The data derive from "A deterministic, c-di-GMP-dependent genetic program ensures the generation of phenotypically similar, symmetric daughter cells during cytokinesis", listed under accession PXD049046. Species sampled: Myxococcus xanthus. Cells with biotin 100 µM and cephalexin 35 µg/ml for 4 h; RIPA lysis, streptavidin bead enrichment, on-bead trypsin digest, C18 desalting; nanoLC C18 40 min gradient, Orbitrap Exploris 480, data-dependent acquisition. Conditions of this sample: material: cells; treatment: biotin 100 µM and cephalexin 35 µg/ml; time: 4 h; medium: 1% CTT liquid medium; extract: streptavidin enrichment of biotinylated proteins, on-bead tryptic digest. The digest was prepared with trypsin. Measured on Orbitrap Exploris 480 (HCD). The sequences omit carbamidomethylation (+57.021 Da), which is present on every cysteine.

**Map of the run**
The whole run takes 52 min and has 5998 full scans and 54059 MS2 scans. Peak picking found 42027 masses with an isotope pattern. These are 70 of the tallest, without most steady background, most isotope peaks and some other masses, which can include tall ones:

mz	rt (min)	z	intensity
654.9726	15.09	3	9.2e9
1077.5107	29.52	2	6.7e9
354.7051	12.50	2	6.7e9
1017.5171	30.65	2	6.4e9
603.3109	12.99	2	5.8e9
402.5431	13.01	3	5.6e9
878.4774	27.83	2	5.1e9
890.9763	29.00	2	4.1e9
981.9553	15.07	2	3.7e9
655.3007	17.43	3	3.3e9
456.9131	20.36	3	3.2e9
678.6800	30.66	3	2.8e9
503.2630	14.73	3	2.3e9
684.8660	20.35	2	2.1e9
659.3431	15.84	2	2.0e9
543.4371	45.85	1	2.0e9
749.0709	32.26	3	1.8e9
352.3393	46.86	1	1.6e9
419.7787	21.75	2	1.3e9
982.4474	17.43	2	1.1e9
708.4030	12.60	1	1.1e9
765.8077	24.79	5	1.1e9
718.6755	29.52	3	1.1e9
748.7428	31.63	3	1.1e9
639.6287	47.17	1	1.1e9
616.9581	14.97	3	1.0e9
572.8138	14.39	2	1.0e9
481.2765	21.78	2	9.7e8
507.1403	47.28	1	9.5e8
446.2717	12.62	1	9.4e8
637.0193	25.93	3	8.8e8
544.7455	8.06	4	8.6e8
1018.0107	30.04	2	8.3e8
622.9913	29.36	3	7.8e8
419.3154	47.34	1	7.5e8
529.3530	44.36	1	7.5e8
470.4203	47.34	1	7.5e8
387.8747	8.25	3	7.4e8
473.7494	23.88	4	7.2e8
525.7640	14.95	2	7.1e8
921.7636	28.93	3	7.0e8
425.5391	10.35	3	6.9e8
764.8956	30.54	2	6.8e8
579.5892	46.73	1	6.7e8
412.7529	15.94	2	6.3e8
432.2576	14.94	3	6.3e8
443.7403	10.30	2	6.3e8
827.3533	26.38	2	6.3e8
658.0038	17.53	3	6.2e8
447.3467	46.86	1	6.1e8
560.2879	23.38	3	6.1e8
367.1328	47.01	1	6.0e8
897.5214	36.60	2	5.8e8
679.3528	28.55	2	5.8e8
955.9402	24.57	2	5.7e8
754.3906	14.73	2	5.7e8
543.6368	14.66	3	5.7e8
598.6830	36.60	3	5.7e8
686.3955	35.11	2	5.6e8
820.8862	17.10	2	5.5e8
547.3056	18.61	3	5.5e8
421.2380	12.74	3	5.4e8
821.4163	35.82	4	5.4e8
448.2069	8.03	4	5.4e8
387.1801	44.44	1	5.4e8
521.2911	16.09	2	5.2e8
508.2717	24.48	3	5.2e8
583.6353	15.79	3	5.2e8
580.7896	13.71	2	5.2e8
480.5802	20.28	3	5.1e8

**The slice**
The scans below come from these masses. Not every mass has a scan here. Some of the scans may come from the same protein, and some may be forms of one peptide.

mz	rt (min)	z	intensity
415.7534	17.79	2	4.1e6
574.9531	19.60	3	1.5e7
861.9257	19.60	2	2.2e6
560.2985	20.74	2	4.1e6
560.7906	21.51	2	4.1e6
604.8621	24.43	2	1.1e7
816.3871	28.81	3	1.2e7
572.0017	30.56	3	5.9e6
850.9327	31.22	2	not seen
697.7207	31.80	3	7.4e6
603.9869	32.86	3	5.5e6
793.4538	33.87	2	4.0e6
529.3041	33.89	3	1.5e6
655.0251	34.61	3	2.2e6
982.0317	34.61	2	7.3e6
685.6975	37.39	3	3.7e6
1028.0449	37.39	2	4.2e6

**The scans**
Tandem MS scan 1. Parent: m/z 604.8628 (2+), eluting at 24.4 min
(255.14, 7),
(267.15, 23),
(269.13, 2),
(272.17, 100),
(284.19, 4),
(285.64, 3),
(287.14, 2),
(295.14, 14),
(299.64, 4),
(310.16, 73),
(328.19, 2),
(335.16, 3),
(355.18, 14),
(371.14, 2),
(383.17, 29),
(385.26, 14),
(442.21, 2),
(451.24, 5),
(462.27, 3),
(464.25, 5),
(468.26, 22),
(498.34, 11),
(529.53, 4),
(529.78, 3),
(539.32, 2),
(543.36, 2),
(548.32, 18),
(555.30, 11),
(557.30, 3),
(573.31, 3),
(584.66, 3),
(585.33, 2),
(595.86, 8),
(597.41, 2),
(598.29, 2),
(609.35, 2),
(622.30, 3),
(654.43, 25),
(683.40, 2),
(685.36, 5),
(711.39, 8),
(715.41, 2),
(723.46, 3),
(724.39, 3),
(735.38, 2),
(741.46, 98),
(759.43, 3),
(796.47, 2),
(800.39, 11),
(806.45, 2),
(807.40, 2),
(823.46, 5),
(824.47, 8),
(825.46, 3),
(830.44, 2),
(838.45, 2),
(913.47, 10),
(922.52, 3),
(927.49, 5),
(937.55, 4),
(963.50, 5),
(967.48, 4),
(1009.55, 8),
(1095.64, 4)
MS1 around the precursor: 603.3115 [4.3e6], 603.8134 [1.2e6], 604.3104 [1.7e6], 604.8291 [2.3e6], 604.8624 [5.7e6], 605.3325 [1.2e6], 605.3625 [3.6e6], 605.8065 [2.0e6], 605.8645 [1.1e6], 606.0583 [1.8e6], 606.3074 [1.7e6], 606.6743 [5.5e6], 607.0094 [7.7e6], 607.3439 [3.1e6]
Best hit: LK(bio)SGVIIPR
Reliability: strong
Alternative assignments: -
From: Beta sliding clamp (dnaN, Q1DFQ6)
Peak labels:
(255.14, 7) = y2-NH3+,
(267.15, 23) = unassigned,
(269.13, 2) = unassigned,
(272.17, 100) = y2+,
(284.19, 4) = unassigned,
(285.64, 3) = unassigned,
(287.14, 2) = unassigned,
(295.14, 14) = unassigned,
(299.64, 4) = unassigned,
(310.16, 73) = unassigned,
(328.19, 2) = unassigned,
(335.16, 3) = unassigned,
(355.18, 14) = unassigned,
(371.14, 2) = unassigned,
(383.17, 29) = unassigned,
(385.26, 14) = y3+,
(442.21, 2) = int. K(bio)S,
(451.24, 5) = b2-NH3+,
(462.27, 3) = unassigned,
(464.25, 5) = unassigned,
(468.26, 22) = b2+,
(498.34, 11) = y4+,
(529.53, 4) = unassigned,
(529.78, 3) = unassigned,
(539.32, 2) = y8-H2O++,
(543.36, 2) = unassigned,
(548.32, 18) = y8++,
(555.30, 11) = b3+,
(557.30, 3) = unassigned,
(573.31, 3) = unassigned,
(584.66, 3) = unassigned,
(585.33, 2) = unassigned,
(595.86, 8) = precursor-H2O++,
(597.41, 2) = y5+,
(598.29, 2) = unassigned,
(609.35, 2) = unassigned,
(622.30, 3) = unassigned,
(654.43, 25) = y6+,
(683.40, 2) = unassigned,
(685.36, 5) = unassigned,
(711.39, 8) = b5+,
(715.41, 2) = unassigned,
(723.46, 3) = unassigned,
(724.39, 3) = unassigned,
(735.38, 2) = unassigned,
(741.46, 98) = y7+,
(759.43, 3) = unassigned,
(796.47, 2) = a6+,
(800.39, 11) = unassigned,
(806.45, 2) = b6-H2O+,
(807.40, 2) = unassigned,
(823.46, 5) = unassigned,
(824.47, 8) = b6+,
(825.46, 3) = unassigned,
(830.44, 2) = unassigned,
(838.45, 2) = unassigned,
(913.47, 10) = unassigned,
(922.52, 3) = unassigned,
(927.49, 5) = unassigned,
(937.55, 4) = b7+,
(963.50, 5) = unassigned,
(967.48, 4) = unassigned,
(1009.55, 8) = unassigned,
(1095.64, 4) = y8+

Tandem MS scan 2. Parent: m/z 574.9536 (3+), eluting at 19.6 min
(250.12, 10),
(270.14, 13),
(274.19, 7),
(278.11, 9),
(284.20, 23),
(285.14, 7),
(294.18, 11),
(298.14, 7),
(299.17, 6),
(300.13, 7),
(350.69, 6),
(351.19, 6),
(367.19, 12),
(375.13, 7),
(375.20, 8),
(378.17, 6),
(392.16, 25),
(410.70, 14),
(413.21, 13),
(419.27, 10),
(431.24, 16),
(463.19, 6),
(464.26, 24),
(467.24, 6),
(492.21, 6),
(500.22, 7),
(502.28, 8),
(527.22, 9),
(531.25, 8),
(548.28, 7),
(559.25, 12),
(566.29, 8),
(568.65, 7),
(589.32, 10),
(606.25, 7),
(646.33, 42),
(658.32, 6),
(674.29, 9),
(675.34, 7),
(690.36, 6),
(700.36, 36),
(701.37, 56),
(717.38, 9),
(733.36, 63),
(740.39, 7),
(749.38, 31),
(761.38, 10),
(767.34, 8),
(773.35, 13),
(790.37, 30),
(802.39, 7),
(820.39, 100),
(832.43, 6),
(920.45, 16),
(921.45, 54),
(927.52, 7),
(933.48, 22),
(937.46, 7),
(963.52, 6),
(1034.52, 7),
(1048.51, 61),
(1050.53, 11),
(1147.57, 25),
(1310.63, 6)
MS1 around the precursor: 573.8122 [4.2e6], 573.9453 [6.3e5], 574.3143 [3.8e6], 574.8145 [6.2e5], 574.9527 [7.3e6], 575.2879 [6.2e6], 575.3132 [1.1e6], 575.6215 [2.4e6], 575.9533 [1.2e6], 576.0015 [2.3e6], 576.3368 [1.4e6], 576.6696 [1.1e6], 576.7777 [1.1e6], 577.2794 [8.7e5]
Best hit: LANNYVDISSGSAHFK
Reliability: very strong
Alternative assignments: -
From: Beta sliding clamp (dnaN, Q1DFQ6)
Peak labels:
(250.12, 10) = int. NY-CO,
(270.14, 13) = unassigned,
(274.19, 7) = unassigned,
(278.11, 9) = int. NY,
(284.20, 23) = unassigned,
(285.14, 7) = int. HF,
(294.18, 11) = y2+,
(298.14, 7) = unassigned,
(299.17, 6) = b3+,
(300.13, 7) = int. ANN,
(350.69, 6) = unassigned,
(351.19, 6) = unassigned,
(367.19, 12) = y7++,
(375.13, 7) = unassigned,
(375.20, 8) = unassigned,
(378.17, 6) = int. YVD,
(392.16, 25) = int. NNY,
(410.70, 14) = y8++,
(413.21, 13) = b4+,
(419.27, 10) = unassigned,
(431.24, 16) = y3+,
(463.19, 6) = unassigned,
(464.26, 24) = unassigned,
(467.24, 6) = y9++,
(492.21, 6) = int. NYVD,
(500.22, 7) = unassigned,
(502.28, 8) = y4+,
(527.22, 9) = unassigned,
(531.25, 8) = unassigned,
(548.28, 7) = unassigned,
(559.25, 12) = b5-NH3+,
(566.29, 8) = unassigned,
(568.65, 7) = unassigned,
(589.32, 10) = unassigned,
(606.25, 7) = unassigned,
(646.33, 42) = y6+,
(658.32, 6) = b6-NH3+,
(674.29, 9) = unassigned,
(675.34, 7) = unassigned,
(690.36, 6) = unassigned,
(700.36, 36) = unassigned,
(701.37, 56) = unassigned,
(717.38, 9) = unassigned,
(733.36, 63) = y7+,
(740.39, 7) = unassigned,
(749.38, 31) = unassigned,
(761.38, 10) = unassigned,
(767.34, 8) = unassigned,
(773.35, 13) = b7-NH3+,
(790.37, 30) = b7+,
(802.39, 7) = y8-H2O+,
(820.39, 100) = y8+,
(832.43, 6) = unassigned,
(920.45, 16) = unassigned,
(921.45, 54) = unassigned,
(927.52, 7) = unassigned,
(933.48, 22) = y9+,
(937.46, 7) = unassigned,
(963.52, 6) = unassigned,
(1034.52, 7) = unassigned,
(1048.51, 61) = y10+,
(1050.53, 11) = unassigned,
(1147.57, 25) = y11+,
(1310.63, 6) = y12+

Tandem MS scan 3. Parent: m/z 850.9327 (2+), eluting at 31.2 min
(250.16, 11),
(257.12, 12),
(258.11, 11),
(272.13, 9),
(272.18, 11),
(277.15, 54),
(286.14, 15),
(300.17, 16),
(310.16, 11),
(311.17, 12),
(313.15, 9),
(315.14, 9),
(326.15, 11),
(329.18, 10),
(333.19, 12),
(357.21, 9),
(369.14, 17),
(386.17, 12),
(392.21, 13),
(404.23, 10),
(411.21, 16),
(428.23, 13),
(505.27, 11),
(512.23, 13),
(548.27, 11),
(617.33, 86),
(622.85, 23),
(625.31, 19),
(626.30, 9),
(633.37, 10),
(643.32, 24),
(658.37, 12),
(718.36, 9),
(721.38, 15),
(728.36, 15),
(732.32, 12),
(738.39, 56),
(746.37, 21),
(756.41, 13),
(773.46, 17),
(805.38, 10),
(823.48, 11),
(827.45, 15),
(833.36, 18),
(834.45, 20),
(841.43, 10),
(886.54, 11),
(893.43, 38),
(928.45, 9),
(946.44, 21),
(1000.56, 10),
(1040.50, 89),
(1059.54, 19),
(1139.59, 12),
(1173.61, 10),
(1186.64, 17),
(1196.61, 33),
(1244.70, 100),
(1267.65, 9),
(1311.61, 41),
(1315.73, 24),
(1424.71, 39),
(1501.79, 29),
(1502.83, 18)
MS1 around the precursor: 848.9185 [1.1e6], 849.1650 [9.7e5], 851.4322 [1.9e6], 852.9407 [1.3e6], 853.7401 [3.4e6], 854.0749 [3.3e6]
Best hit: YILN(deam)GVFFEPQSTGK
Reliability: very strong
Alternative assignments: -
From: Beta sliding clamp (dnaN, Q1DFQ6)
Peak labels:
(250.16, 11) = unassigned,
(257.12, 12) = unassigned,
(258.11, 11) = unassigned,
(272.13, 9) = int. N(deam)GV,
(272.18, 11) = unassigned,
(277.15, 54) = b2+,
(286.14, 15) = int. LN(deam)G,
(300.17, 16) = unassigned,
(310.16, 11) = unassigned,
(311.17, 12) = unassigned,
(313.15, 9) = int. PQS,
(315.14, 9) = unassigned,
(326.15, 11) = unassigned,
(329.18, 10) = unassigned,
(333.19, 12) = unassigned,
(357.21, 9) = unassigned,
(369.14, 17) = unassigned,
(386.17, 12) = unassigned,
(392.21, 13) = y4+,
(404.23, 10) = unassigned,
(411.21, 16) = unassigned,
(428.23, 13) = unassigned,
(505.27, 11) = b4+,
(512.23, 13) = unassigned,
(548.27, 11) = unassigned,
(617.33, 86) = y6+,
(622.85, 23) = unassigned,
(625.31, 19) = unassigned,
(626.30, 9) = unassigned,
(633.37, 10) = unassigned,
(643.32, 24) = unassigned,
(658.37, 12) = unassigned,
(718.36, 9) = unassigned,
(721.38, 15) = unassigned,
(728.36, 15) = y7-H2O+,
(732.32, 12) = unassigned,
(738.39, 56) = unassigned,
(746.37, 21) = y7+,
(756.41, 13) = unassigned,
(773.46, 17) = unassigned,
(805.38, 10) = unassigned,
(823.48, 11) = unassigned,
(827.45, 15) = unassigned,
(833.36, 18) = unassigned,
(834.45, 20) = unassigned,
(841.43, 10) = unassigned,
(886.54, 11) = unassigned,
(893.43, 38) = y8+,
(928.45, 9) = unassigned,
(946.44, 21) = unassigned,
(1000.56, 10) = unassigned,
(1040.50, 89) = y9+,
(1059.54, 19) = unassigned,
(1139.59, 12) = y10+,
(1173.61, 10) = unassigned,
(1186.64, 17) = unassigned,
(1196.61, 33) = y11+,
(1244.70, 100) = unassigned,
(1267.65, 9) = unassigned,
(1311.61, 41) = y12+,
(1315.73, 24) = unassigned,
(1424.71, 39) = y13+,
(1501.79, 29) = unassigned,
(1502.83, 18) = unassigned

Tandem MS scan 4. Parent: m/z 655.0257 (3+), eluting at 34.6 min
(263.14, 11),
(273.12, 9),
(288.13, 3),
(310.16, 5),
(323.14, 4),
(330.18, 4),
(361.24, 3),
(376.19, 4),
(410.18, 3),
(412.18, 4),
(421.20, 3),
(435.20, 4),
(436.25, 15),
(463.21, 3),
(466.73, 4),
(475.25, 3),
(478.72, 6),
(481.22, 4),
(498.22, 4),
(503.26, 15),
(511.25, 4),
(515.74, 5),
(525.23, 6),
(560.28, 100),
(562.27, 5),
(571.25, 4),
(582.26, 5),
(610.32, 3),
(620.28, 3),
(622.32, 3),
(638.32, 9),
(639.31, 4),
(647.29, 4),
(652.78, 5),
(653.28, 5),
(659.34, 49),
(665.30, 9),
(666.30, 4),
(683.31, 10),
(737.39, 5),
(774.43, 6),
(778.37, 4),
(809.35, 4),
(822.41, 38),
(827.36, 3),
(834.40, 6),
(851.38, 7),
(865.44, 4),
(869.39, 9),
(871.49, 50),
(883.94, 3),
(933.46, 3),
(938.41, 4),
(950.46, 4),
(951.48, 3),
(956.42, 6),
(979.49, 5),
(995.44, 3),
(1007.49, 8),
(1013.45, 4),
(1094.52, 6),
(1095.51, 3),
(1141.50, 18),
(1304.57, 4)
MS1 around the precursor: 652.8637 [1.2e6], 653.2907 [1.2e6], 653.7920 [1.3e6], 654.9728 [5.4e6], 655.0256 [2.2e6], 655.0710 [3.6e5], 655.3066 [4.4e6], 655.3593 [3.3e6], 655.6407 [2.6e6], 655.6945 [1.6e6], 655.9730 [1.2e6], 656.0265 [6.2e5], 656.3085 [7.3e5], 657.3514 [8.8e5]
Best hit: YVFDIVQNLPDAQVTLK
Reliability: very strong
Alternative assignments: -
From: Beta sliding clamp (dnaN, Q1DFQ6)
Peak labels:
(263.14, 11) = b2+,
(273.12, 9) = unassigned,
(288.13, 3) = unassigned,
(310.16, 5) = unassigned,
(323.14, 4) = unassigned,
(330.18, 4) = unassigned,
(361.24, 3) = y3+,
(376.19, 4) = int. FDI,
(410.18, 3) = unassigned,
(412.18, 4) = int. PDAQ,
(421.20, 3) = unassigned,
(435.20, 4) = unassigned,
(436.25, 15) = y8++,
(463.21, 3) = unassigned,
(466.73, 4) = unassigned,
(475.25, 3) = int. VFDI,
(478.72, 6) = unassigned,
(481.22, 4) = unassigned,
(498.22, 4) = unassigned,
(503.26, 15) = unassigned,
(511.25, 4) = int. PDAQV,
(515.74, 5) = unassigned,
(525.23, 6) = b4+,
(560.28, 100) = unassigned,
(562.27, 5) = unassigned,
(571.25, 4) = unassigned,
(582.26, 5) = unassigned,
(610.32, 3) = a5+,
(620.28, 3) = unassigned,
(622.32, 3) = unassigned,
(638.32, 9) = b5+,
(639.31, 4) = unassigned,
(647.29, 4) = unassigned,
(652.78, 5) = unassigned,
(653.28, 5) = unassigned,
(659.34, 49) = unassigned,
(665.30, 9) = unassigned,
(666.30, 4) = unassigned,
(683.31, 10) = unassigned,
(737.39, 5) = b6+,
(774.43, 6) = y7+,
(778.37, 4) = unassigned,
(809.35, 4) = unassigned,
(822.41, 38) = unassigned,
(827.36, 3) = unassigned,
(834.40, 6) = unassigned,
(851.38, 7) = unassigned,
(865.44, 4) = b7+,
(869.39, 9) = unassigned,
(871.49, 50) = y8+,
(883.94, 3) = unassigned,
(933.46, 3) = unassigned,
(938.41, 4) = unassigned,
(950.46, 4) = unassigned,
(951.48, 3) = unassigned,
(956.42, 6) = unassigned,
(979.49, 5) = b8+,
(995.44, 3) = unassigned,
(1007.49, 8) = unassigned,
(1013.45, 4) = unassigned,
(1094.52, 6) = unassigned,
(1095.51, 3) = unassigned,
(1141.50, 18) = unassigned,
(1304.57, 4) = unassigned
Apparently also in the isolation window: NAHSATTWSGQYVGGAEAR [z=3] - 323.14 = b3+; 410.18 = b4+; 481.22 = b5+; 503.26 = y5+; 560.28 = y6+; 582.26 = b6+; 659.34 = y7+; 683.31 = b7+; 822.41 = y8+; 869.39 = b8+; 956.42 = b9+; 1007.49 = y10+; 1094.52 = y11+; 1141.50 = b11+; 1304.57 = b12+

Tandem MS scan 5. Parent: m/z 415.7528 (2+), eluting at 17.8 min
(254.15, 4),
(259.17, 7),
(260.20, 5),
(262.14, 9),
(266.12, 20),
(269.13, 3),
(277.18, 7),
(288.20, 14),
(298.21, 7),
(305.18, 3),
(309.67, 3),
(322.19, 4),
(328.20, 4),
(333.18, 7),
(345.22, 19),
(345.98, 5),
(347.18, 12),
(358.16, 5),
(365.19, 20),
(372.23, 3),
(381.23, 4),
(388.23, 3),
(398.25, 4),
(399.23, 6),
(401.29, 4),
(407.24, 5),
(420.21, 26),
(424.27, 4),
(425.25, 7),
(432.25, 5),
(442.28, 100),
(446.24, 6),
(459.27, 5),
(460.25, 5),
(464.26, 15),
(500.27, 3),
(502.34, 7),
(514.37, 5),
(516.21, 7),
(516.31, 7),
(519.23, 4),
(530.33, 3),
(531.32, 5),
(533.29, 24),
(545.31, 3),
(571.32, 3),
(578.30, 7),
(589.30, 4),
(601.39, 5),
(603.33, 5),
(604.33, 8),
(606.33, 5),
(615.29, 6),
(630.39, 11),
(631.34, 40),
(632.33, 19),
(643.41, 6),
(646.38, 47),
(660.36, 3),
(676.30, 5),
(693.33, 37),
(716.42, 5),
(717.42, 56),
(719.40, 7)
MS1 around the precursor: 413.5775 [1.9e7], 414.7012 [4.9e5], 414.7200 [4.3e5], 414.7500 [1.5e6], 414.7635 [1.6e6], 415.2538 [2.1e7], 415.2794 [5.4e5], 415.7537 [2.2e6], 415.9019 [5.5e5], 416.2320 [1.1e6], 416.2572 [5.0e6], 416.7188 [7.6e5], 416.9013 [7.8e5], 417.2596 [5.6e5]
Best hit: IALLSADK
Reliability: very strong
Alternative assignments: -
From: Beta sliding clamp (dnaN, Q1DFQ6)
Peak labels:
(254.15, 4) = unassigned,
(259.17, 7) = unassigned,
(260.20, 5) = unassigned,
(262.14, 9) = y2+,
(266.12, 20) = unassigned,
(269.13, 3) = unassigned,
(277.18, 7) = unassigned,
(288.20, 14) = unassigned,
(298.21, 7) = b3+,
(305.18, 3) = unassigned,
(309.67, 3) = unassigned,
(322.19, 4) = unassigned,
(328.20, 4) = unassigned,
(333.18, 7) = y3+,
(345.22, 19) = unassigned,
(345.98, 5) = unassigned,
(347.18, 12) = unassigned,
(358.16, 5) = unassigned,
(365.19, 20) = unassigned,
(372.23, 3) = unassigned,
(381.23, 4) = unassigned,
(388.23, 3) = unassigned,
(398.25, 4) = unassigned,
(399.23, 6) = unassigned,
(401.29, 4) = unassigned,
(407.24, 5) = precursor-NH3++,
(420.21, 26) = y4+,
(424.27, 4) = unassigned,
(425.25, 7) = unassigned,
(432.25, 5) = unassigned,
(442.28, 100) = unassigned,
(446.24, 6) = unassigned,
(459.27, 5) = unassigned,
(460.25, 5) = unassigned,
(464.26, 15) = unassigned,
(500.27, 3) = unassigned,
(502.34, 7) = unassigned,
(514.37, 5) = unassigned,
(516.21, 7) = unassigned,
(516.31, 7) = unassigned,
(519.23, 4) = unassigned,
(530.33, 3) = unassigned,
(531.32, 5) = unassigned,
(533.29, 24) = y5+,
(545.31, 3) = unassigned,
(571.32, 3) = unassigned,
(578.30, 7) = unassigned,
(589.30, 4) = unassigned,
(601.39, 5) = unassigned,
(603.33, 5) = unassigned,
(604.33, 8) = unassigned,
(606.33, 5) = unassigned,
(615.29, 6) = unassigned,
(630.39, 11) = unassigned,
(631.34, 40) = unassigned,
(632.33, 19) = unassigned,
(643.41, 6) = unassigned,
(646.38, 47) = y6+,
(660.36, 3) = unassigned,
(676.30, 5) = unassigned,
(693.33, 37) = unassigned,
(716.42, 5) = unassigned,
(717.42, 56) = y7+,
(719.40, 7) = unassigned
Apparently also in the isolation window: HQVVNDLPLGR [z=3] - 266.12 = b2+; 345.22 = y3+; 365.19 = b3+; 442.28 = y4+; 464.26 = b4+; 578.30 = b5+; 693.33 = b6+

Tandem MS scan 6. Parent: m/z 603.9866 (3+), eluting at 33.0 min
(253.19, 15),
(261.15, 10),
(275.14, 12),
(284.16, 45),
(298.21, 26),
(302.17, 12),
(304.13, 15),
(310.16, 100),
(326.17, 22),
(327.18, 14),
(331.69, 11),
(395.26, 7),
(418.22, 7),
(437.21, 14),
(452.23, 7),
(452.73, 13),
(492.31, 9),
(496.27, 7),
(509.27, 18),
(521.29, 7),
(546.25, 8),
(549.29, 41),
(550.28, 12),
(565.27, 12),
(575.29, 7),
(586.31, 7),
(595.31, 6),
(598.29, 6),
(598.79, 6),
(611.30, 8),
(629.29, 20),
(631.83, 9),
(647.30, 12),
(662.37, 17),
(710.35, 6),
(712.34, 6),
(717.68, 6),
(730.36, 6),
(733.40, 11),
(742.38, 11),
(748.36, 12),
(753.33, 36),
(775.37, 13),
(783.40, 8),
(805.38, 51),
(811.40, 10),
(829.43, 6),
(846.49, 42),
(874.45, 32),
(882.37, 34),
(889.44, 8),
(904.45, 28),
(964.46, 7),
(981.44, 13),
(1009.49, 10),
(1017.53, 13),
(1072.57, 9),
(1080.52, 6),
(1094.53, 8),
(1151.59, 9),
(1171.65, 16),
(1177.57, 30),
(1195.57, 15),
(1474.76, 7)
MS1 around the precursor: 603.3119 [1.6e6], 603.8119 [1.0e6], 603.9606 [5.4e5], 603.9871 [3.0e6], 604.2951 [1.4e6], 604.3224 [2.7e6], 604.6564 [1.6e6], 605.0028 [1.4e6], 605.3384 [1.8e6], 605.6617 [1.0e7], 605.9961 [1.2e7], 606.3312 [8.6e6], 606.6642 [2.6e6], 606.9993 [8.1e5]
Best hit: no confident match
Some peaks fit a peptide that may have been co-isolated: STLVGHDTFTK [z=2] - 302.17 = b3+; 496.27 = y4+; 611.30 = y5+; 710.35 = b7+; 748.36 = y6+; 805.38 = y7+; 904.45 = y8+

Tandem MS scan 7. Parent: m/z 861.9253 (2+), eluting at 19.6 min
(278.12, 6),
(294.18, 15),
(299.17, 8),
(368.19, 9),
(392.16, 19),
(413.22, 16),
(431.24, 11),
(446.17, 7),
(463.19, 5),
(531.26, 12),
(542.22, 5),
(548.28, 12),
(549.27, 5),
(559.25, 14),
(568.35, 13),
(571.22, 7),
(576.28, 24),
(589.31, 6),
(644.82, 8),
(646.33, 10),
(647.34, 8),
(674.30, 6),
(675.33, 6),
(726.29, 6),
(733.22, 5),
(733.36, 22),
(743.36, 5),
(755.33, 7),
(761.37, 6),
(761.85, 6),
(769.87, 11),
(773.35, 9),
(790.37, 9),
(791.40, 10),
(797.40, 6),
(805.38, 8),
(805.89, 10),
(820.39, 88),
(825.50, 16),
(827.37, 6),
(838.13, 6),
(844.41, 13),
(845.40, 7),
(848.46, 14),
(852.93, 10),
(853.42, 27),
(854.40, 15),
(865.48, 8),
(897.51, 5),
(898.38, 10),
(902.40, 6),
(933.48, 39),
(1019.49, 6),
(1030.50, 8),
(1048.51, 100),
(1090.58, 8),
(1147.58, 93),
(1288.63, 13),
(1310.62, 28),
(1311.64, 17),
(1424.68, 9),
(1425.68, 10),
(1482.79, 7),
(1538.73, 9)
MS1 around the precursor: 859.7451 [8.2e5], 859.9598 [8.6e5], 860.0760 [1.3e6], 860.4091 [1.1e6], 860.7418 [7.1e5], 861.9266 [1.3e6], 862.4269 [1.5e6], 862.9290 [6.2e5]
The same neutral mass as scan 2, at another charge and at about the same time. The peaks in common include that scan's y3+, y6+, y7+, y8+, y9+, y10+, y11+ and y12+.
Best hit: LANNYVDISSGSAHFK
Reliability: very strong
Alternative assignments: -
From: Beta sliding clamp (dnaN, Q1DFQ6)
Peak labels:
(278.12, 6) = int. NY,
(294.18, 15) = y2+,
(299.17, 8) = b3+,
(368.19, 9) = unassigned,
(392.16, 19) = int. NNY,
(413.22, 16) = b4+,
(431.24, 11) = y3+,
(446.17, 7) = unassigned,
(463.19, 5) = int. ANNY,
(531.26, 12) = unassigned,
(542.22, 5) = unassigned,
(548.28, 12) = a5+,
(549.27, 5) = unassigned,
(559.25, 14) = b5-NH3+,
(568.35, 13) = unassigned,
(571.22, 7) = unassigned,
(576.28, 24) = b5+,
(589.31, 6) = y5+,
(644.82, 8) = unassigned,
(646.33, 10) = y6+,
(647.34, 8) = unassigned,
(674.30, 6) = unassigned,
(675.33, 6) = unassigned,
(726.29, 6) = unassigned,
(733.22, 5) = unassigned,
(733.36, 22) = y7+,
(743.36, 5) = unassigned,
(755.33, 7) = unassigned,
(761.37, 6) = unassigned,
(761.85, 6) = unassigned,
(769.87, 11) = y14++,
(773.35, 9) = b7-NH3+,
(790.37, 9) = b7+,
(791.40, 10) = unassigned,
(797.40, 6) = unassigned,
(805.38, 8) = y15++,
(805.89, 10) = y15++ isotope,
(820.39, 88) = y8+,
(825.50, 16) = unassigned,
(827.37, 6) = unassigned,
(838.13, 6) = unassigned,
(844.41, 13) = unassigned,
(845.40, 7) = unassigned,
(848.46, 14) = unassigned,
(852.93, 10) = precursor-H2O++,
(853.42, 27) = precursor-NH3++,
(854.40, 15) = unassigned,
(865.48, 8) = unassigned,
(897.51, 5) = unassigned,
(898.38, 10) = unassigned,
(902.40, 6) = unassigned,
(933.48, 39) = y9+,
(1019.49, 6) = unassigned,
(1030.50, 8) = y10-H2O+,
(1048.51, 100) = y10+,
(1090.58, 8) = unassigned,
(1147.58, 93) = y11+,
(1288.63, 13) = unassigned,
(1310.62, 28) = y12+,
(1311.64, 17) = unassigned,
(1424.68, 9) = y13+,
(1425.68, 10) = y13+ isotope,
(1482.79, 7) = unassigned,
(1538.73, 9) = y14+

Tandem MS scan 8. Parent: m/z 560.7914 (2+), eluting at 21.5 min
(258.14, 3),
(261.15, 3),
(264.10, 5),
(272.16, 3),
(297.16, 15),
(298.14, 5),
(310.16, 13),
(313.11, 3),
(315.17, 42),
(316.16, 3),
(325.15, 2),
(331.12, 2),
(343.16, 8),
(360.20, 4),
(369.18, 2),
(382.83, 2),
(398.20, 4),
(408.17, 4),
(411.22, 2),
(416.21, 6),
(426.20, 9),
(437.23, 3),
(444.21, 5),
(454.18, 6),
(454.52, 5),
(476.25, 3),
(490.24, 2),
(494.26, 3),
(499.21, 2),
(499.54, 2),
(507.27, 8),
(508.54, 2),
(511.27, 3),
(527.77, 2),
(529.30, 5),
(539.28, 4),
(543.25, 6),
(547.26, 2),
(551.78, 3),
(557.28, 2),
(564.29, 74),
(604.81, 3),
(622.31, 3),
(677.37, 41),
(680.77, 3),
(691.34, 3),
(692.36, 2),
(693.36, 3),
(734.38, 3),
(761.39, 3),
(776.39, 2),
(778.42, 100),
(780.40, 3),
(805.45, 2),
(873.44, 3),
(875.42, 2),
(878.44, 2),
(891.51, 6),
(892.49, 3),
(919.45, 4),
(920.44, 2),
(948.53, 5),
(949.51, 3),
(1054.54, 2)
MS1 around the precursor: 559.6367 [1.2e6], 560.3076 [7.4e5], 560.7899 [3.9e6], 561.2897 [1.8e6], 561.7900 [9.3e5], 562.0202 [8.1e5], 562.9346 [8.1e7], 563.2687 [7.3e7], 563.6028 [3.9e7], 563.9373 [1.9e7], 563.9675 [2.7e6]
Best hit: GN(deam)GITIGFNAR
Reliability: very strong
Alternative assignments: -
From: Beta sliding clamp (dnaN, Q1DFQ6)
Peak labels:
(258.14, 3) = unassigned,
(261.15, 3) = unassigned,
(264.10, 5) = unassigned,
(272.16, 3) = int. GIT,
(297.16, 15) = unassigned,
(298.14, 5) = unassigned,
(310.16, 13) = unassigned,
(313.11, 3) = unassigned,
(315.17, 42) = a4+,
(316.16, 3) = unassigned,
(325.15, 2) = b4-H2O+,
(331.12, 2) = unassigned,
(343.16, 8) = b4+,
(360.20, 4) = y3+,
(369.18, 2) = unassigned,
(382.83, 2) = unassigned,
(398.20, 4) = unassigned,
(408.17, 4) = unassigned,
(411.22, 2) = unassigned,
(416.21, 6) = unassigned,
(426.20, 9) = b5-H2O+,
(437.23, 3) = unassigned,
(444.21, 5) = b5+,
(454.18, 6) = unassigned,
(454.52, 5) = unassigned,
(476.25, 3) = unassigned,
(490.24, 2) = y4-NH3+,
(494.26, 3) = unassigned,
(499.21, 2) = unassigned,
(499.54, 2) = unassigned,
(507.27, 8) = y4+,
(508.54, 2) = unassigned,
(511.27, 3) = unassigned,
(527.77, 2) = unassigned,
(529.30, 5) = unassigned,
(539.28, 4) = b6-H2O+,
(543.25, 6) = unassigned,
(547.26, 2) = y5-NH3+,
(551.78, 3) = precursor-H2O++,
(557.28, 2) = unassigned,
(564.29, 74) = y5+,
(604.81, 3) = unassigned,
(622.31, 3) = unassigned,
(677.37, 41) = y6+,
(680.77, 3) = unassigned,
(691.34, 3) = unassigned,
(692.36, 2) = unassigned,
(693.36, 3) = unassigned,
(734.38, 3) = unassigned,
(761.39, 3) = b8+,
(776.39, 2) = unassigned,
(778.42, 100) = y7+,
(780.40, 3) = unassigned,
(805.45, 2) = unassigned,
(873.44, 3) = unassigned,
(875.42, 2) = b9+,
(878.44, 2) = unassigned,
(891.51, 6) = y8+,
(892.49, 3) = unassigned,
(919.45, 4) = unassigned,
(920.44, 2) = unassigned,
(948.53, 5) = y9+,
(949.51, 3) = unassigned,
(1054.54, 2) = unassigned

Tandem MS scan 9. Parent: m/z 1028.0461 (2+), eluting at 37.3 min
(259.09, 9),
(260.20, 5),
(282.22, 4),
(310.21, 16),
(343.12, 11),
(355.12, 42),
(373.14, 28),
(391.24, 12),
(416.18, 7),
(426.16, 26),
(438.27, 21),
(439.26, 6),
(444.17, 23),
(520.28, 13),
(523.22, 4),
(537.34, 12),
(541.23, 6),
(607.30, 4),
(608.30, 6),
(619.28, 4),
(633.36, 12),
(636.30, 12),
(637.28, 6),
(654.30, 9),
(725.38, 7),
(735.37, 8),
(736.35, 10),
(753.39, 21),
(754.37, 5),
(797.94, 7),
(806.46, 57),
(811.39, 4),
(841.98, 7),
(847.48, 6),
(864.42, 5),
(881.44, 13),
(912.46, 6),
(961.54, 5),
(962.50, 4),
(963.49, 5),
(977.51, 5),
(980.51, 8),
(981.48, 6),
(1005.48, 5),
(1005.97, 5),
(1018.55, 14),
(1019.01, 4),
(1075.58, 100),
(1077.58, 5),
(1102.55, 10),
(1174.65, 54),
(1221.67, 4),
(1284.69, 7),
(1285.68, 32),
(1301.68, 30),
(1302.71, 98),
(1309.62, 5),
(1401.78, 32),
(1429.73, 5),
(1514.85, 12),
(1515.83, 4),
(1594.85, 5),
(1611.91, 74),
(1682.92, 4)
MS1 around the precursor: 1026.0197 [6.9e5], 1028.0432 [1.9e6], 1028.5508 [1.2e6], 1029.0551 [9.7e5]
Best hit: EENAPLVQVGGNTLLEMIK
Reliability: very strong
Alternative assignments: -
From: Beta sliding clamp (dnaN, Q1DFQ6)
Peak labels:
(259.09, 9) = b2+,
(260.20, 5) = y2+,
(282.22, 4) = unassigned,
(310.21, 16) = int. PLV,
(343.12, 11) = unassigned,
(355.12, 42) = b3-H2O+,
(373.14, 28) = b3+,
(391.24, 12) = y3+,
(416.18, 7) = a4+,
(426.16, 26) = b4-H2O+,
(438.27, 21) = int. PLVQ,
(439.26, 6) = unassigned,
(444.17, 23) = b4+,
(520.28, 13) = y4+,
(523.22, 4) = b5-H2O+,
(537.34, 12) = unassigned,
(541.23, 6) = b5+,
(607.30, 4) = unassigned,
(608.30, 6) = unassigned,
(619.28, 4) = unassigned,
(633.36, 12) = y5+,
(636.30, 12) = b6-H2O+,
(637.28, 6) = b6-NH3+,
(654.30, 9) = b6+,
(725.38, 7) = a7+,
(735.37, 8) = b7-H2O+,
(736.35, 10) = b7-NH3+,
(753.39, 21) = b7+,
(754.37, 5) = unassigned,
(797.94, 7) = y15-NH3++,
(806.46, 57) = y15++,
(811.39, 4) = unassigned,
(841.98, 7) = y16++,
(847.48, 6) = y7+,
(864.42, 5) = b8-NH3+,
(881.44, 13) = b8+,
(912.46, 6) = unassigned,
(961.54, 5) = y8+,
(962.50, 4) = b9-H2O+,
(963.49, 5) = b9-NH3+,
(977.51, 5) = unassigned,
(980.51, 8) = b9+,
(981.48, 6) = unassigned,
(1005.48, 5) = unassigned,
(1005.97, 5) = unassigned,
(1018.55, 14) = y9+,
(1019.01, 4) = unassigned,
(1075.58, 100) = y10+,
(1077.58, 5) = unassigned,
(1102.55, 10) = unassigned,
(1174.65, 54) = y11+,
(1221.67, 4) = unassigned,
(1284.69, 7) = y12-H2O+,
(1285.68, 32) = y12-NH3+,
(1301.68, 30) = unassigned,
(1302.71, 98) = y12+,
(1309.62, 5) = b13+,
(1401.78, 32) = y13+,
(1429.73, 5) = unassigned,
(1514.85, 12) = y14+,
(1515.83, 4) = unassigned,
(1594.85, 5) = unassigned,
(1611.91, 74) = y15+,
(1682.92, 4) = unassigned

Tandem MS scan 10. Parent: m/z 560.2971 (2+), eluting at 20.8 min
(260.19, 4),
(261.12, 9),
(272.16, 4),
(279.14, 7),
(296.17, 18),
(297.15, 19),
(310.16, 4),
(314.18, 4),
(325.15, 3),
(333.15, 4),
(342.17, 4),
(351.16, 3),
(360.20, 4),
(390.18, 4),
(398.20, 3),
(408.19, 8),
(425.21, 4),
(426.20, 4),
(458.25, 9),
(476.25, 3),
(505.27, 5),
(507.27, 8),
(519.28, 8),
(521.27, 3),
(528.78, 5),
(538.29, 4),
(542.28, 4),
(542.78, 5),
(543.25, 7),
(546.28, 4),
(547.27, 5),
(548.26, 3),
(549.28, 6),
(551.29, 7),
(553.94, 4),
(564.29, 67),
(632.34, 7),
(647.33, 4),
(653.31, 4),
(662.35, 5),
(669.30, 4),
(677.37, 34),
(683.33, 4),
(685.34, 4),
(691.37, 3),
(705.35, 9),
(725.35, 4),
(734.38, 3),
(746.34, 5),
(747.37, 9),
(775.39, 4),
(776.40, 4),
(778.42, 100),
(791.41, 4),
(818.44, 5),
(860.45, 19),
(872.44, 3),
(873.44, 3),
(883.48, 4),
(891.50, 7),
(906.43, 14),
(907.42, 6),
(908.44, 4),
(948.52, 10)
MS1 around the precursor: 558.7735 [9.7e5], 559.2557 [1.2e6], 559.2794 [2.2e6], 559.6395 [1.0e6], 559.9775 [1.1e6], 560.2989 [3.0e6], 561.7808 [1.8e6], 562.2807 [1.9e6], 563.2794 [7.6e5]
Compared with scan 8, the neutral mass is about 0.99 Da lighter. Recurring here: that scan's y3+, y4+, y5+, y6+, y7+, y8+ and y9+. Shifted by that mass: scan 8's b4+ to 342.17.
Best hit: GNGITIGFNAR
Reliability: very strong
Alternative assignments: -
From: Beta sliding clamp (dnaN, Q1DFQ6)
Peak labels:
(260.19, 4) = unassigned,
(261.12, 9) = unassigned,
(272.16, 4) = int. GIT,
(279.14, 7) = unassigned,
(296.17, 18) = unassigned,
(297.15, 19) = unassigned,
(310.16, 4) = unassigned,
(314.18, 4) = a4+,
(325.15, 3) = b4-NH3+,
(333.15, 4) = int. FNA,
(342.17, 4) = b4+,
(351.16, 3) = unassigned,
(360.20, 4) = y3+,
(390.18, 4) = int. GFNA,
(398.20, 3) = unassigned,
(408.19, 8) = unassigned,
(425.21, 4) = b5-H2O+,
(426.20, 4) = b5-NH3+,
(458.25, 9) = unassigned,
(476.25, 3) = unassigned,
(505.27, 5) = unassigned,
(507.27, 8) = y4+,
(519.28, 8) = unassigned,
(521.27, 3) = unassigned,
(528.78, 5) = unassigned,
(538.29, 4) = unassigned,
(542.28, 4) = unassigned,
(542.78, 5) = unassigned,
(543.25, 7) = unassigned,
(546.28, 4) = unassigned,
(547.27, 5) = y5-NH3+,
(548.26, 3) = unassigned,
(549.28, 6) = unassigned,
(551.29, 7) = precursor-H2O++,
(553.94, 4) = unassigned,
(564.29, 67) = y5+,
(632.34, 7) = unassigned,
(647.33, 4) = unassigned,
(653.31, 4) = unassigned,
(662.35, 5) = unassigned,
(669.30, 4) = unassigned,
(677.37, 34) = y6+,
(683.33, 4) = unassigned,
(685.34, 4) = unassigned,
(691.37, 3) = unassigned,
(705.35, 9) = unassigned,
(725.35, 4) = unassigned,
(734.38, 3) = unassigned,
(746.34, 5) = unassigned,
(747.37, 9) = unassigned,
(775.39, 4) = unassigned,
(776.40, 4) = unassigned,
(778.42, 100) = y7+,
(791.41, 4) = unassigned,
(818.44, 5) = unassigned,
(860.45, 19) = unassigned,
(872.44, 3) = unassigned,
(873.44, 3) = unassigned,
(883.48, 4) = unassigned,
(891.50, 7) = y8+,
(906.43, 14) = unassigned,
(907.42, 6) = unassigned,
(908.44, 4) = unassigned,
(948.52, 10) = y9+

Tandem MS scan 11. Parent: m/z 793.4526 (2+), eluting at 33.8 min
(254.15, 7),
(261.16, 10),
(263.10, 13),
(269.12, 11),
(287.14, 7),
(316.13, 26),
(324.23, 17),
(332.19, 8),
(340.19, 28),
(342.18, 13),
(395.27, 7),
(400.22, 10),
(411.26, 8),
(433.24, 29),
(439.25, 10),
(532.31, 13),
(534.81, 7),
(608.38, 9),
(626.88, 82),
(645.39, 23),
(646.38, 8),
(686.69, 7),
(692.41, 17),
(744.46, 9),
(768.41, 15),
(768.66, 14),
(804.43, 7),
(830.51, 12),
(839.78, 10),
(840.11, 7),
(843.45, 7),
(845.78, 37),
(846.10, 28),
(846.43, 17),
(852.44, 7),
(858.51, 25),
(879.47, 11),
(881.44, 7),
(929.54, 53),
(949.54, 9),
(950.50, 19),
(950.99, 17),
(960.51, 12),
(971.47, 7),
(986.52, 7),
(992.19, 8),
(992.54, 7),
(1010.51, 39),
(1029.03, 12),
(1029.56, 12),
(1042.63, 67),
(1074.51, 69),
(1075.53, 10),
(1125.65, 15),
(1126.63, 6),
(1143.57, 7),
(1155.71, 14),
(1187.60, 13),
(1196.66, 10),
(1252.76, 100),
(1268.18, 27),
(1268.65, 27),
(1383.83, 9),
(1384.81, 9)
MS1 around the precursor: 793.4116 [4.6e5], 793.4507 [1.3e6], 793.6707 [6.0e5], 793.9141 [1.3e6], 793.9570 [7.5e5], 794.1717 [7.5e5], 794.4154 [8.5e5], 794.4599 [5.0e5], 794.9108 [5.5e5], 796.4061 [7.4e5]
Best hit: TTMPILANVLVTANK
Reliability: very strong
Alternative assignments: -
From: Beta sliding clamp (dnaN, Q1DFQ6)
Peak labels:
(254.15, 7) = unassigned,
(261.16, 10) = y2+,
(263.10, 13) = unassigned,
(269.12, 11) = int. TAN-H2O,
(287.14, 7) = int. TAN,
(316.13, 26) = b3-H2O+,
(324.23, 17) = int. PIL,
(332.19, 8) = y3+,
(340.19, 28) = unassigned,
(342.18, 13) = int. MPI,
(395.27, 7) = unassigned,
(400.22, 10) = unassigned,
(411.26, 8) = unassigned,
(433.24, 29) = y4+,
(439.25, 10) = unassigned,
(532.31, 13) = y5+,
(534.81, 7) = unassigned,
(608.38, 9) = int. PILANV,
(626.88, 82) = y12++,
(645.39, 23) = y6+,
(646.38, 8) = unassigned,
(686.69, 7) = unassigned,
(692.41, 17) = y13++,
(744.46, 9) = y7+,
(768.41, 15) = unassigned,
(768.66, 14) = unassigned,
(804.43, 7) = unassigned,
(830.51, 12) = unassigned,
(839.78, 10) = unassigned,
(840.11, 7) = unassigned,
(843.45, 7) = unassigned,
(845.78, 37) = unassigned,
(846.10, 28) = unassigned,
(846.43, 17) = unassigned,
(852.44, 7) = unassigned,
(858.51, 25) = y8+,
(879.47, 11) = unassigned,
(881.44, 7) = unassigned,
(929.54, 53) = y9+,
(949.54, 9) = unassigned,
(950.50, 19) = unassigned,
(950.99, 17) = unassigned,
(960.51, 12) = unassigned,
(971.47, 7) = unassigned,
(986.52, 7) = unassigned,
(992.19, 8) = unassigned,
(992.54, 7) = unassigned,
(1010.51, 39) = unassigned,
(1029.03, 12) = unassigned,
(1029.56, 12) = unassigned,
(1042.63, 67) = y10+,
(1074.51, 69) = unassigned,
(1075.53, 10) = unassigned,
(1125.65, 15) = unassigned,
(1126.63, 6) = unassigned,
(1143.57, 7) = unassigned,
(1155.71, 14) = y11+,
(1187.60, 13) = unassigned,
(1196.66, 10) = unassigned,
(1252.76, 100) = y12+,
(1268.18, 27) = unassigned,
(1268.65, 27) = unassigned,
(1383.83, 9) = unassigned,
(1384.81, 9) = unassigned

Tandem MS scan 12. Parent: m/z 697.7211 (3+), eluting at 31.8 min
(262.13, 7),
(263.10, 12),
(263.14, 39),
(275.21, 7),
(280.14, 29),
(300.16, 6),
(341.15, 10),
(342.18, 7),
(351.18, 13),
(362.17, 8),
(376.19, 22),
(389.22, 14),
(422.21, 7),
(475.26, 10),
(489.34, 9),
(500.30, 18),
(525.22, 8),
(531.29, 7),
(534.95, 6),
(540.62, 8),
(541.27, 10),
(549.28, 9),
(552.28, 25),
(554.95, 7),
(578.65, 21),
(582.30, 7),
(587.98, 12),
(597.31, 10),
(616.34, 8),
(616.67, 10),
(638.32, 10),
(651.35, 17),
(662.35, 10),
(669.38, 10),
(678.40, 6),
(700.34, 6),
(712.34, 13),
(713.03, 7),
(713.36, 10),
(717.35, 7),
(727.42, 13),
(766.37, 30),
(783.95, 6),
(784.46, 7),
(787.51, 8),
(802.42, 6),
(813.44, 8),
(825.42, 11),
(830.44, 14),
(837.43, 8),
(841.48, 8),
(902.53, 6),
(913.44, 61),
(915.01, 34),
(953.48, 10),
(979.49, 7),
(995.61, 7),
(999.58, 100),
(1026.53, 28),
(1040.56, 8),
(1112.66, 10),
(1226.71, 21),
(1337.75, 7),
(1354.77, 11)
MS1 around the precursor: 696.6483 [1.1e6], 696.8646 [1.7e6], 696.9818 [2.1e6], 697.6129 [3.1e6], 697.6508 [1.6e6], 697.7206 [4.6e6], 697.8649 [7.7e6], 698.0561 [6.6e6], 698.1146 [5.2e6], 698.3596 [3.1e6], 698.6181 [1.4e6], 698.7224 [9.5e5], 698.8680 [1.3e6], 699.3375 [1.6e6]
Compared with scan 4, this peptide measures about 128.09 Da heavier. The peaks in common include scan 4's b2+, b5+ and b8+. Moved by the same mass, divided by the ion's charge: scan 4's y3+ to 489.34 (y4+ here), y7+ to 902.53 (y8+ here), y8+ to 999.58 (y9+ here), y8++ to 500.30 (y9++ here).
Best hit: YVFDIVQNLPDAQVTLKK
Reliability: very strong
Alternative assignments: -
From: Beta sliding clamp (dnaN, Q1DFQ6)
Peak labels:
(262.13, 7) = unassigned,
(263.10, 12) = unassigned,
(263.14, 39) = b2+,
(275.21, 7) = y2+,
(280.14, 29) = unassigned,
(300.16, 6) = unassigned,
(341.15, 10) = unassigned,
(342.18, 7) = int. VQN,
(351.18, 13) = unassigned,
(362.17, 8) = int. VFD,
(376.19, 22) = int. FDI,
(389.22, 14) = unassigned,
(422.21, 7) = unassigned,
(475.26, 10) = int. VFDI,
(489.34, 9) = y4+,
(500.30, 18) = y9++,
(525.22, 8) = unassigned,
(531.29, 7) = unassigned,
(534.95, 6) = unassigned,
(540.62, 8) = unassigned,
(541.27, 10) = unassigned,
(549.28, 9) = unassigned,
(552.28, 25) = unassigned,
(554.95, 7) = unassigned,
(578.65, 21) = unassigned,
(582.30, 7) = unassigned,
(587.98, 12) = unassigned,
(597.31, 10) = unassigned,
(616.34, 8) = unassigned,
(616.67, 10) = unassigned,
(638.32, 10) = b5+,
(651.35, 17) = unassigned,
(662.35, 10) = unassigned,
(669.38, 10) = y12-NH3++,
(678.40, 6) = unassigned,
(700.34, 6) = unassigned,
(712.34, 13) = unassigned,
(713.03, 7) = unassigned,
(713.36, 10) = unassigned,
(717.35, 7) = unassigned,
(727.42, 13) = y13++,
(766.37, 30) = unassigned,
(783.95, 6) = unassigned,
(784.46, 7) = unassigned,
(787.51, 8) = y7+,
(802.42, 6) = unassigned,
(813.44, 8) = unassigned,
(825.42, 11) = unassigned,
(830.44, 14) = unassigned,
(837.43, 8) = unassigned,
(841.48, 8) = y15++,
(902.53, 6) = y8+,
(913.44, 61) = unassigned,
(915.01, 34) = y16++,
(953.48, 10) = unassigned,
(979.49, 7) = b8+,
(995.61, 7) = unassigned,
(999.58, 100) = y9+,
(1026.53, 28) = unassigned,
(1040.56, 8) = unassigned,
(1112.66, 10) = y10+,
(1226.71, 21) = y11+,
(1337.75, 7) = y12-NH3+,
(1354.77, 11) = y12+
Apparently also in the isolation window: AAHAAGLTHHNIKPENVLFDVYGNAK [z=4] - 280.14 = b3+; 351.18 = b4+; 389.22 = y4+; 422.21 = b5+; 552.28 = y5+; 651.35 = y6+; 766.37 = y7+; 913.44 = y8+; 1026.53 = y9+

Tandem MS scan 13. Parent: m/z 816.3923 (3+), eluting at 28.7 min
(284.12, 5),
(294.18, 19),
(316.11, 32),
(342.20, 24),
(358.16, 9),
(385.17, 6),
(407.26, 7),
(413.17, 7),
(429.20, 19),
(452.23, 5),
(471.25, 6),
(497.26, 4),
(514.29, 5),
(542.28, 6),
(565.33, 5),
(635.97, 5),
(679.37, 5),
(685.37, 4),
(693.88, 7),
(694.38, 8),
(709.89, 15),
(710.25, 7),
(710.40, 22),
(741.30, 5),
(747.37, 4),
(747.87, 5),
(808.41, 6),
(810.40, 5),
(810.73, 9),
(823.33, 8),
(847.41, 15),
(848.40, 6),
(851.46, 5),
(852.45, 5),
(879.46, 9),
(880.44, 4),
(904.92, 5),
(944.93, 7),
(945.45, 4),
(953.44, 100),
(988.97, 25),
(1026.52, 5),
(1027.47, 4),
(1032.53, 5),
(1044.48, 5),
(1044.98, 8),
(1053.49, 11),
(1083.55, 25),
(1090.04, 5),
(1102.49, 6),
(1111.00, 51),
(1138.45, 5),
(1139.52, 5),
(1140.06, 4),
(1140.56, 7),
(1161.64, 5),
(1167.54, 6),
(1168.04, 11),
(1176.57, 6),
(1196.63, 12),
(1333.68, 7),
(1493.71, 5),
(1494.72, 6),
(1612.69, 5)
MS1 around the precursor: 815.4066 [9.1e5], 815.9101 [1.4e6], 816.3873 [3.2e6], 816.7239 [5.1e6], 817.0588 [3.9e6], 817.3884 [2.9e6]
Best hit: LLDEAPDAECHLGFAENSALFK
Reliability: very strong
Alternative assignments: -
From: Beta sliding clamp (dnaN, Q1DFQ6)
Peak labels:
(284.12, 5) = int. APD,
(294.18, 19) = y2+,
(316.11, 32) = int. DEA,
(342.20, 24) = b3+,
(358.16, 9) = int. LDE,
(385.17, 6) = unassigned,
(407.26, 7) = y3+,
(413.17, 7) = int. DEAP,
(429.20, 19) = int. LDEA,
(452.23, 5) = unassigned,
(471.25, 6) = b4+,
(497.26, 4) = unassigned,
(514.29, 5) = unassigned,
(542.28, 6) = b5+,
(565.33, 5) = y5+,
(635.97, 5) = unassigned,
(679.37, 5) = y6+,
(685.37, 4) = unassigned,
(693.88, 7) = unassigned,
(694.38, 8) = unassigned,
(709.89, 15) = unassigned,
(710.25, 7) = int. PDAECH,
(710.40, 22) = unassigned,
(741.30, 5) = unassigned,
(747.37, 4) = y13++,
(747.87, 5) = y13++ isotope,
(808.41, 6) = unassigned,
(810.40, 5) = unassigned,
(810.73, 9) = precursor-NH3+++,
(823.33, 8) = unassigned,
(847.41, 15) = y15++,
(848.40, 6) = unassigned,
(851.46, 5) = unassigned,
(852.45, 5) = unassigned,
(879.46, 9) = y8+,
(880.44, 4) = unassigned,
(904.92, 5) = y16++,
(944.93, 7) = y17-NH3++,
(945.45, 4) = unassigned,
(953.44, 100) = y17++,
(988.97, 25) = y18++,
(1026.52, 5) = y9+,
(1027.47, 4) = unassigned,
(1032.53, 5) = unassigned,
(1044.48, 5) = y19-H2O++,
(1044.98, 8) = y19-NH3++,
(1053.49, 11) = y19++,
(1083.55, 25) = y10+,
(1090.04, 5) = unassigned,
(1102.49, 6) = y20-NH3++,
(1111.00, 51) = y20++,
(1138.45, 5) = unassigned,
(1139.52, 5) = unassigned,
(1140.06, 4) = unassigned,
(1140.56, 7) = unassigned,
(1161.64, 5) = unassigned,
(1167.54, 6) = y21++,
(1168.04, 11) = y21++ isotope,
(1176.57, 6) = unassigned,
(1196.63, 12) = y11+,
(1333.68, 7) = y12+,
(1493.71, 5) = y13+,
(1494.72, 6) = y13+ isotope,
(1612.69, 5) = unassigned

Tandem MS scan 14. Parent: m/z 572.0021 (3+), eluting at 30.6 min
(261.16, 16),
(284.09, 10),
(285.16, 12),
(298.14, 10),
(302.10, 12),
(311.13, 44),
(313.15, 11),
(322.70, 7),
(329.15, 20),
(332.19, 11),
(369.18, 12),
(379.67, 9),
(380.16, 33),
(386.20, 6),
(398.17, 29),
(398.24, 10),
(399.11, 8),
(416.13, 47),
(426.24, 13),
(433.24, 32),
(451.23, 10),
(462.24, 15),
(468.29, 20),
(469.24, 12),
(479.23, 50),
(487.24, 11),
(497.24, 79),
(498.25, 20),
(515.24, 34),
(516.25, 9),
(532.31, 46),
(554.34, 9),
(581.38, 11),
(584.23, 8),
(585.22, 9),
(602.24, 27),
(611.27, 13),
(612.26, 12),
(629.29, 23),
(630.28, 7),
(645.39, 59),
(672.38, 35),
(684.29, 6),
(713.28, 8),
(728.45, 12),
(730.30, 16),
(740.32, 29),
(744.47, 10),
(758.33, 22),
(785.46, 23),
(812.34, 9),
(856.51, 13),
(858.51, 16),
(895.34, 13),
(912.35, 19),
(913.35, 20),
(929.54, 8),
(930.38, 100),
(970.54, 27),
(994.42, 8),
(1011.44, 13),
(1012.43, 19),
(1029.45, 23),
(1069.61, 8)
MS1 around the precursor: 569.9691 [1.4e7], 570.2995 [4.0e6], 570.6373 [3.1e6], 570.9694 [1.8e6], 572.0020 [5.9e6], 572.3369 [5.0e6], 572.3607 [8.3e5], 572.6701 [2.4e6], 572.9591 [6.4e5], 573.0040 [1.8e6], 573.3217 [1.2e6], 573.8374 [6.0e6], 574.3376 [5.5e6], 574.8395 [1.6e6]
Compared with scan 11, the neutral mass is about 128.09 Da heavier. Shared peaks include that scan's y2+, y3+, y4+, y5+, y6+, y7+, y8+ and y9+.
Best hit: KTTMPILANVLVTANK
Reliability: very strong
Alternative assignments: -
From: Beta sliding clamp (dnaN, Q1DFQ6)
Peak labels:
(261.16, 16) = y2+,
(284.09, 10) = unassigned,
(285.16, 12) = int. ANV,
(298.14, 10) = unassigned,
(302.10, 12) = unassigned,
(311.13, 44) = unassigned,
(313.15, 11) = unassigned,
(322.70, 7) = unassigned,
(329.15, 20) = unassigned,
(332.19, 11) = y3+,
(369.18, 12) = unassigned,
(379.67, 9) = unassigned,
(380.16, 33) = unassigned,
(386.20, 6) = int. VTAN,
(398.17, 29) = unassigned,
(398.24, 10) = int. LANV,
(399.11, 8) = unassigned,
(416.13, 47) = unassigned,
(426.24, 13) = unassigned,
(433.24, 32) = y4+,
(451.23, 10) = unassigned,
(462.24, 15) = b4+,
(468.29, 20) = unassigned,
(469.24, 12) = unassigned,
(479.23, 50) = unassigned,
(487.24, 11) = unassigned,
(497.24, 79) = unassigned,
(498.25, 20) = unassigned,
(515.24, 34) = unassigned,
(516.25, 9) = unassigned,
(532.31, 46) = y5+,
(554.34, 9) = unassigned,
(581.38, 11) = unassigned,
(584.23, 8) = unassigned,
(585.22, 9) = unassigned,
(602.24, 27) = unassigned,
(611.27, 13) = unassigned,
(612.26, 12) = unassigned,
(629.29, 23) = unassigned,
(630.28, 7) = unassigned,
(645.39, 59) = y6+,
(672.38, 35) = b6+,
(684.29, 6) = unassigned,
(713.28, 8) = unassigned,
(728.45, 12) = unassigned,
(730.30, 16) = unassigned,
(740.32, 29) = unassigned,
(744.47, 10) = y7+,
(758.33, 22) = unassigned,
(785.46, 23) = b7+,
(812.34, 9) = unassigned,
(856.51, 13) = unassigned,
(858.51, 16) = y8+,
(895.34, 13) = unassigned,
(912.35, 19) = unassigned,
(913.35, 20) = unassigned,
(929.54, 8) = y9+,
(930.38, 100) = unassigned,
(970.54, 27) = b9+,
(994.42, 8) = unassigned,
(1011.44, 13) = unassigned,
(1012.43, 19) = unassigned,
(1029.45, 23) = unassigned,
(1069.61, 8) = b10+

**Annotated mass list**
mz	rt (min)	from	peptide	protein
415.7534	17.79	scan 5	IALLSADK	dnaN
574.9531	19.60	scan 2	LANNYVDISSGSAHFK	dnaN
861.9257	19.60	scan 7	LANNYVDISSGSAHFK	dnaN
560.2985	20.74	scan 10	GNGITIGFNAR	dnaN
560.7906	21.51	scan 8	GN(deam)GITIGFNAR	dnaN
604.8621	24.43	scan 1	LK(bio)SGVIIPR	dnaN
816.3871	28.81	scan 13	LLDEAPDAECHLGFAENSALFK	dnaN
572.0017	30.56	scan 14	KTTMPILANVLVTANK	dnaN
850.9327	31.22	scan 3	YILN(deam)GVFFEPQSTGK	dnaN
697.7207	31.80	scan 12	YVFDIVQNLPDAQVTLKK	dnaN
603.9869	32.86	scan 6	unlabelled	-
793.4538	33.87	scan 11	TTMPILANVLVTANK	dnaN
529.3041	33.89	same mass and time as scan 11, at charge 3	TTMPILANVLVTANK	dnaN
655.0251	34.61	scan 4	YVFDIVQNLPDAQVTLK	dnaN
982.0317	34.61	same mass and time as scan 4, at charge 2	YVFDIVQNLPDAQVTLK	dnaN
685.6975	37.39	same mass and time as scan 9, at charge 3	EENAPLVQVGGNTLLEMIK	dnaN
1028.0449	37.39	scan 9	EENAPLVQVGGNTLLEMIK	dnaN

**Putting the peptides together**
- Scans 1, 2, 3, 4, 5, 7, 8, 9, 10, 11, 12, 13 and 14: 11 peptides of Beta sliding clamp (dnaN, Q1DFQ6). These scans cover residues 24-39, 73-106, 121-139, 152-166, 190-198, 207-228, 272-279 and 314-324 of its 368 residues.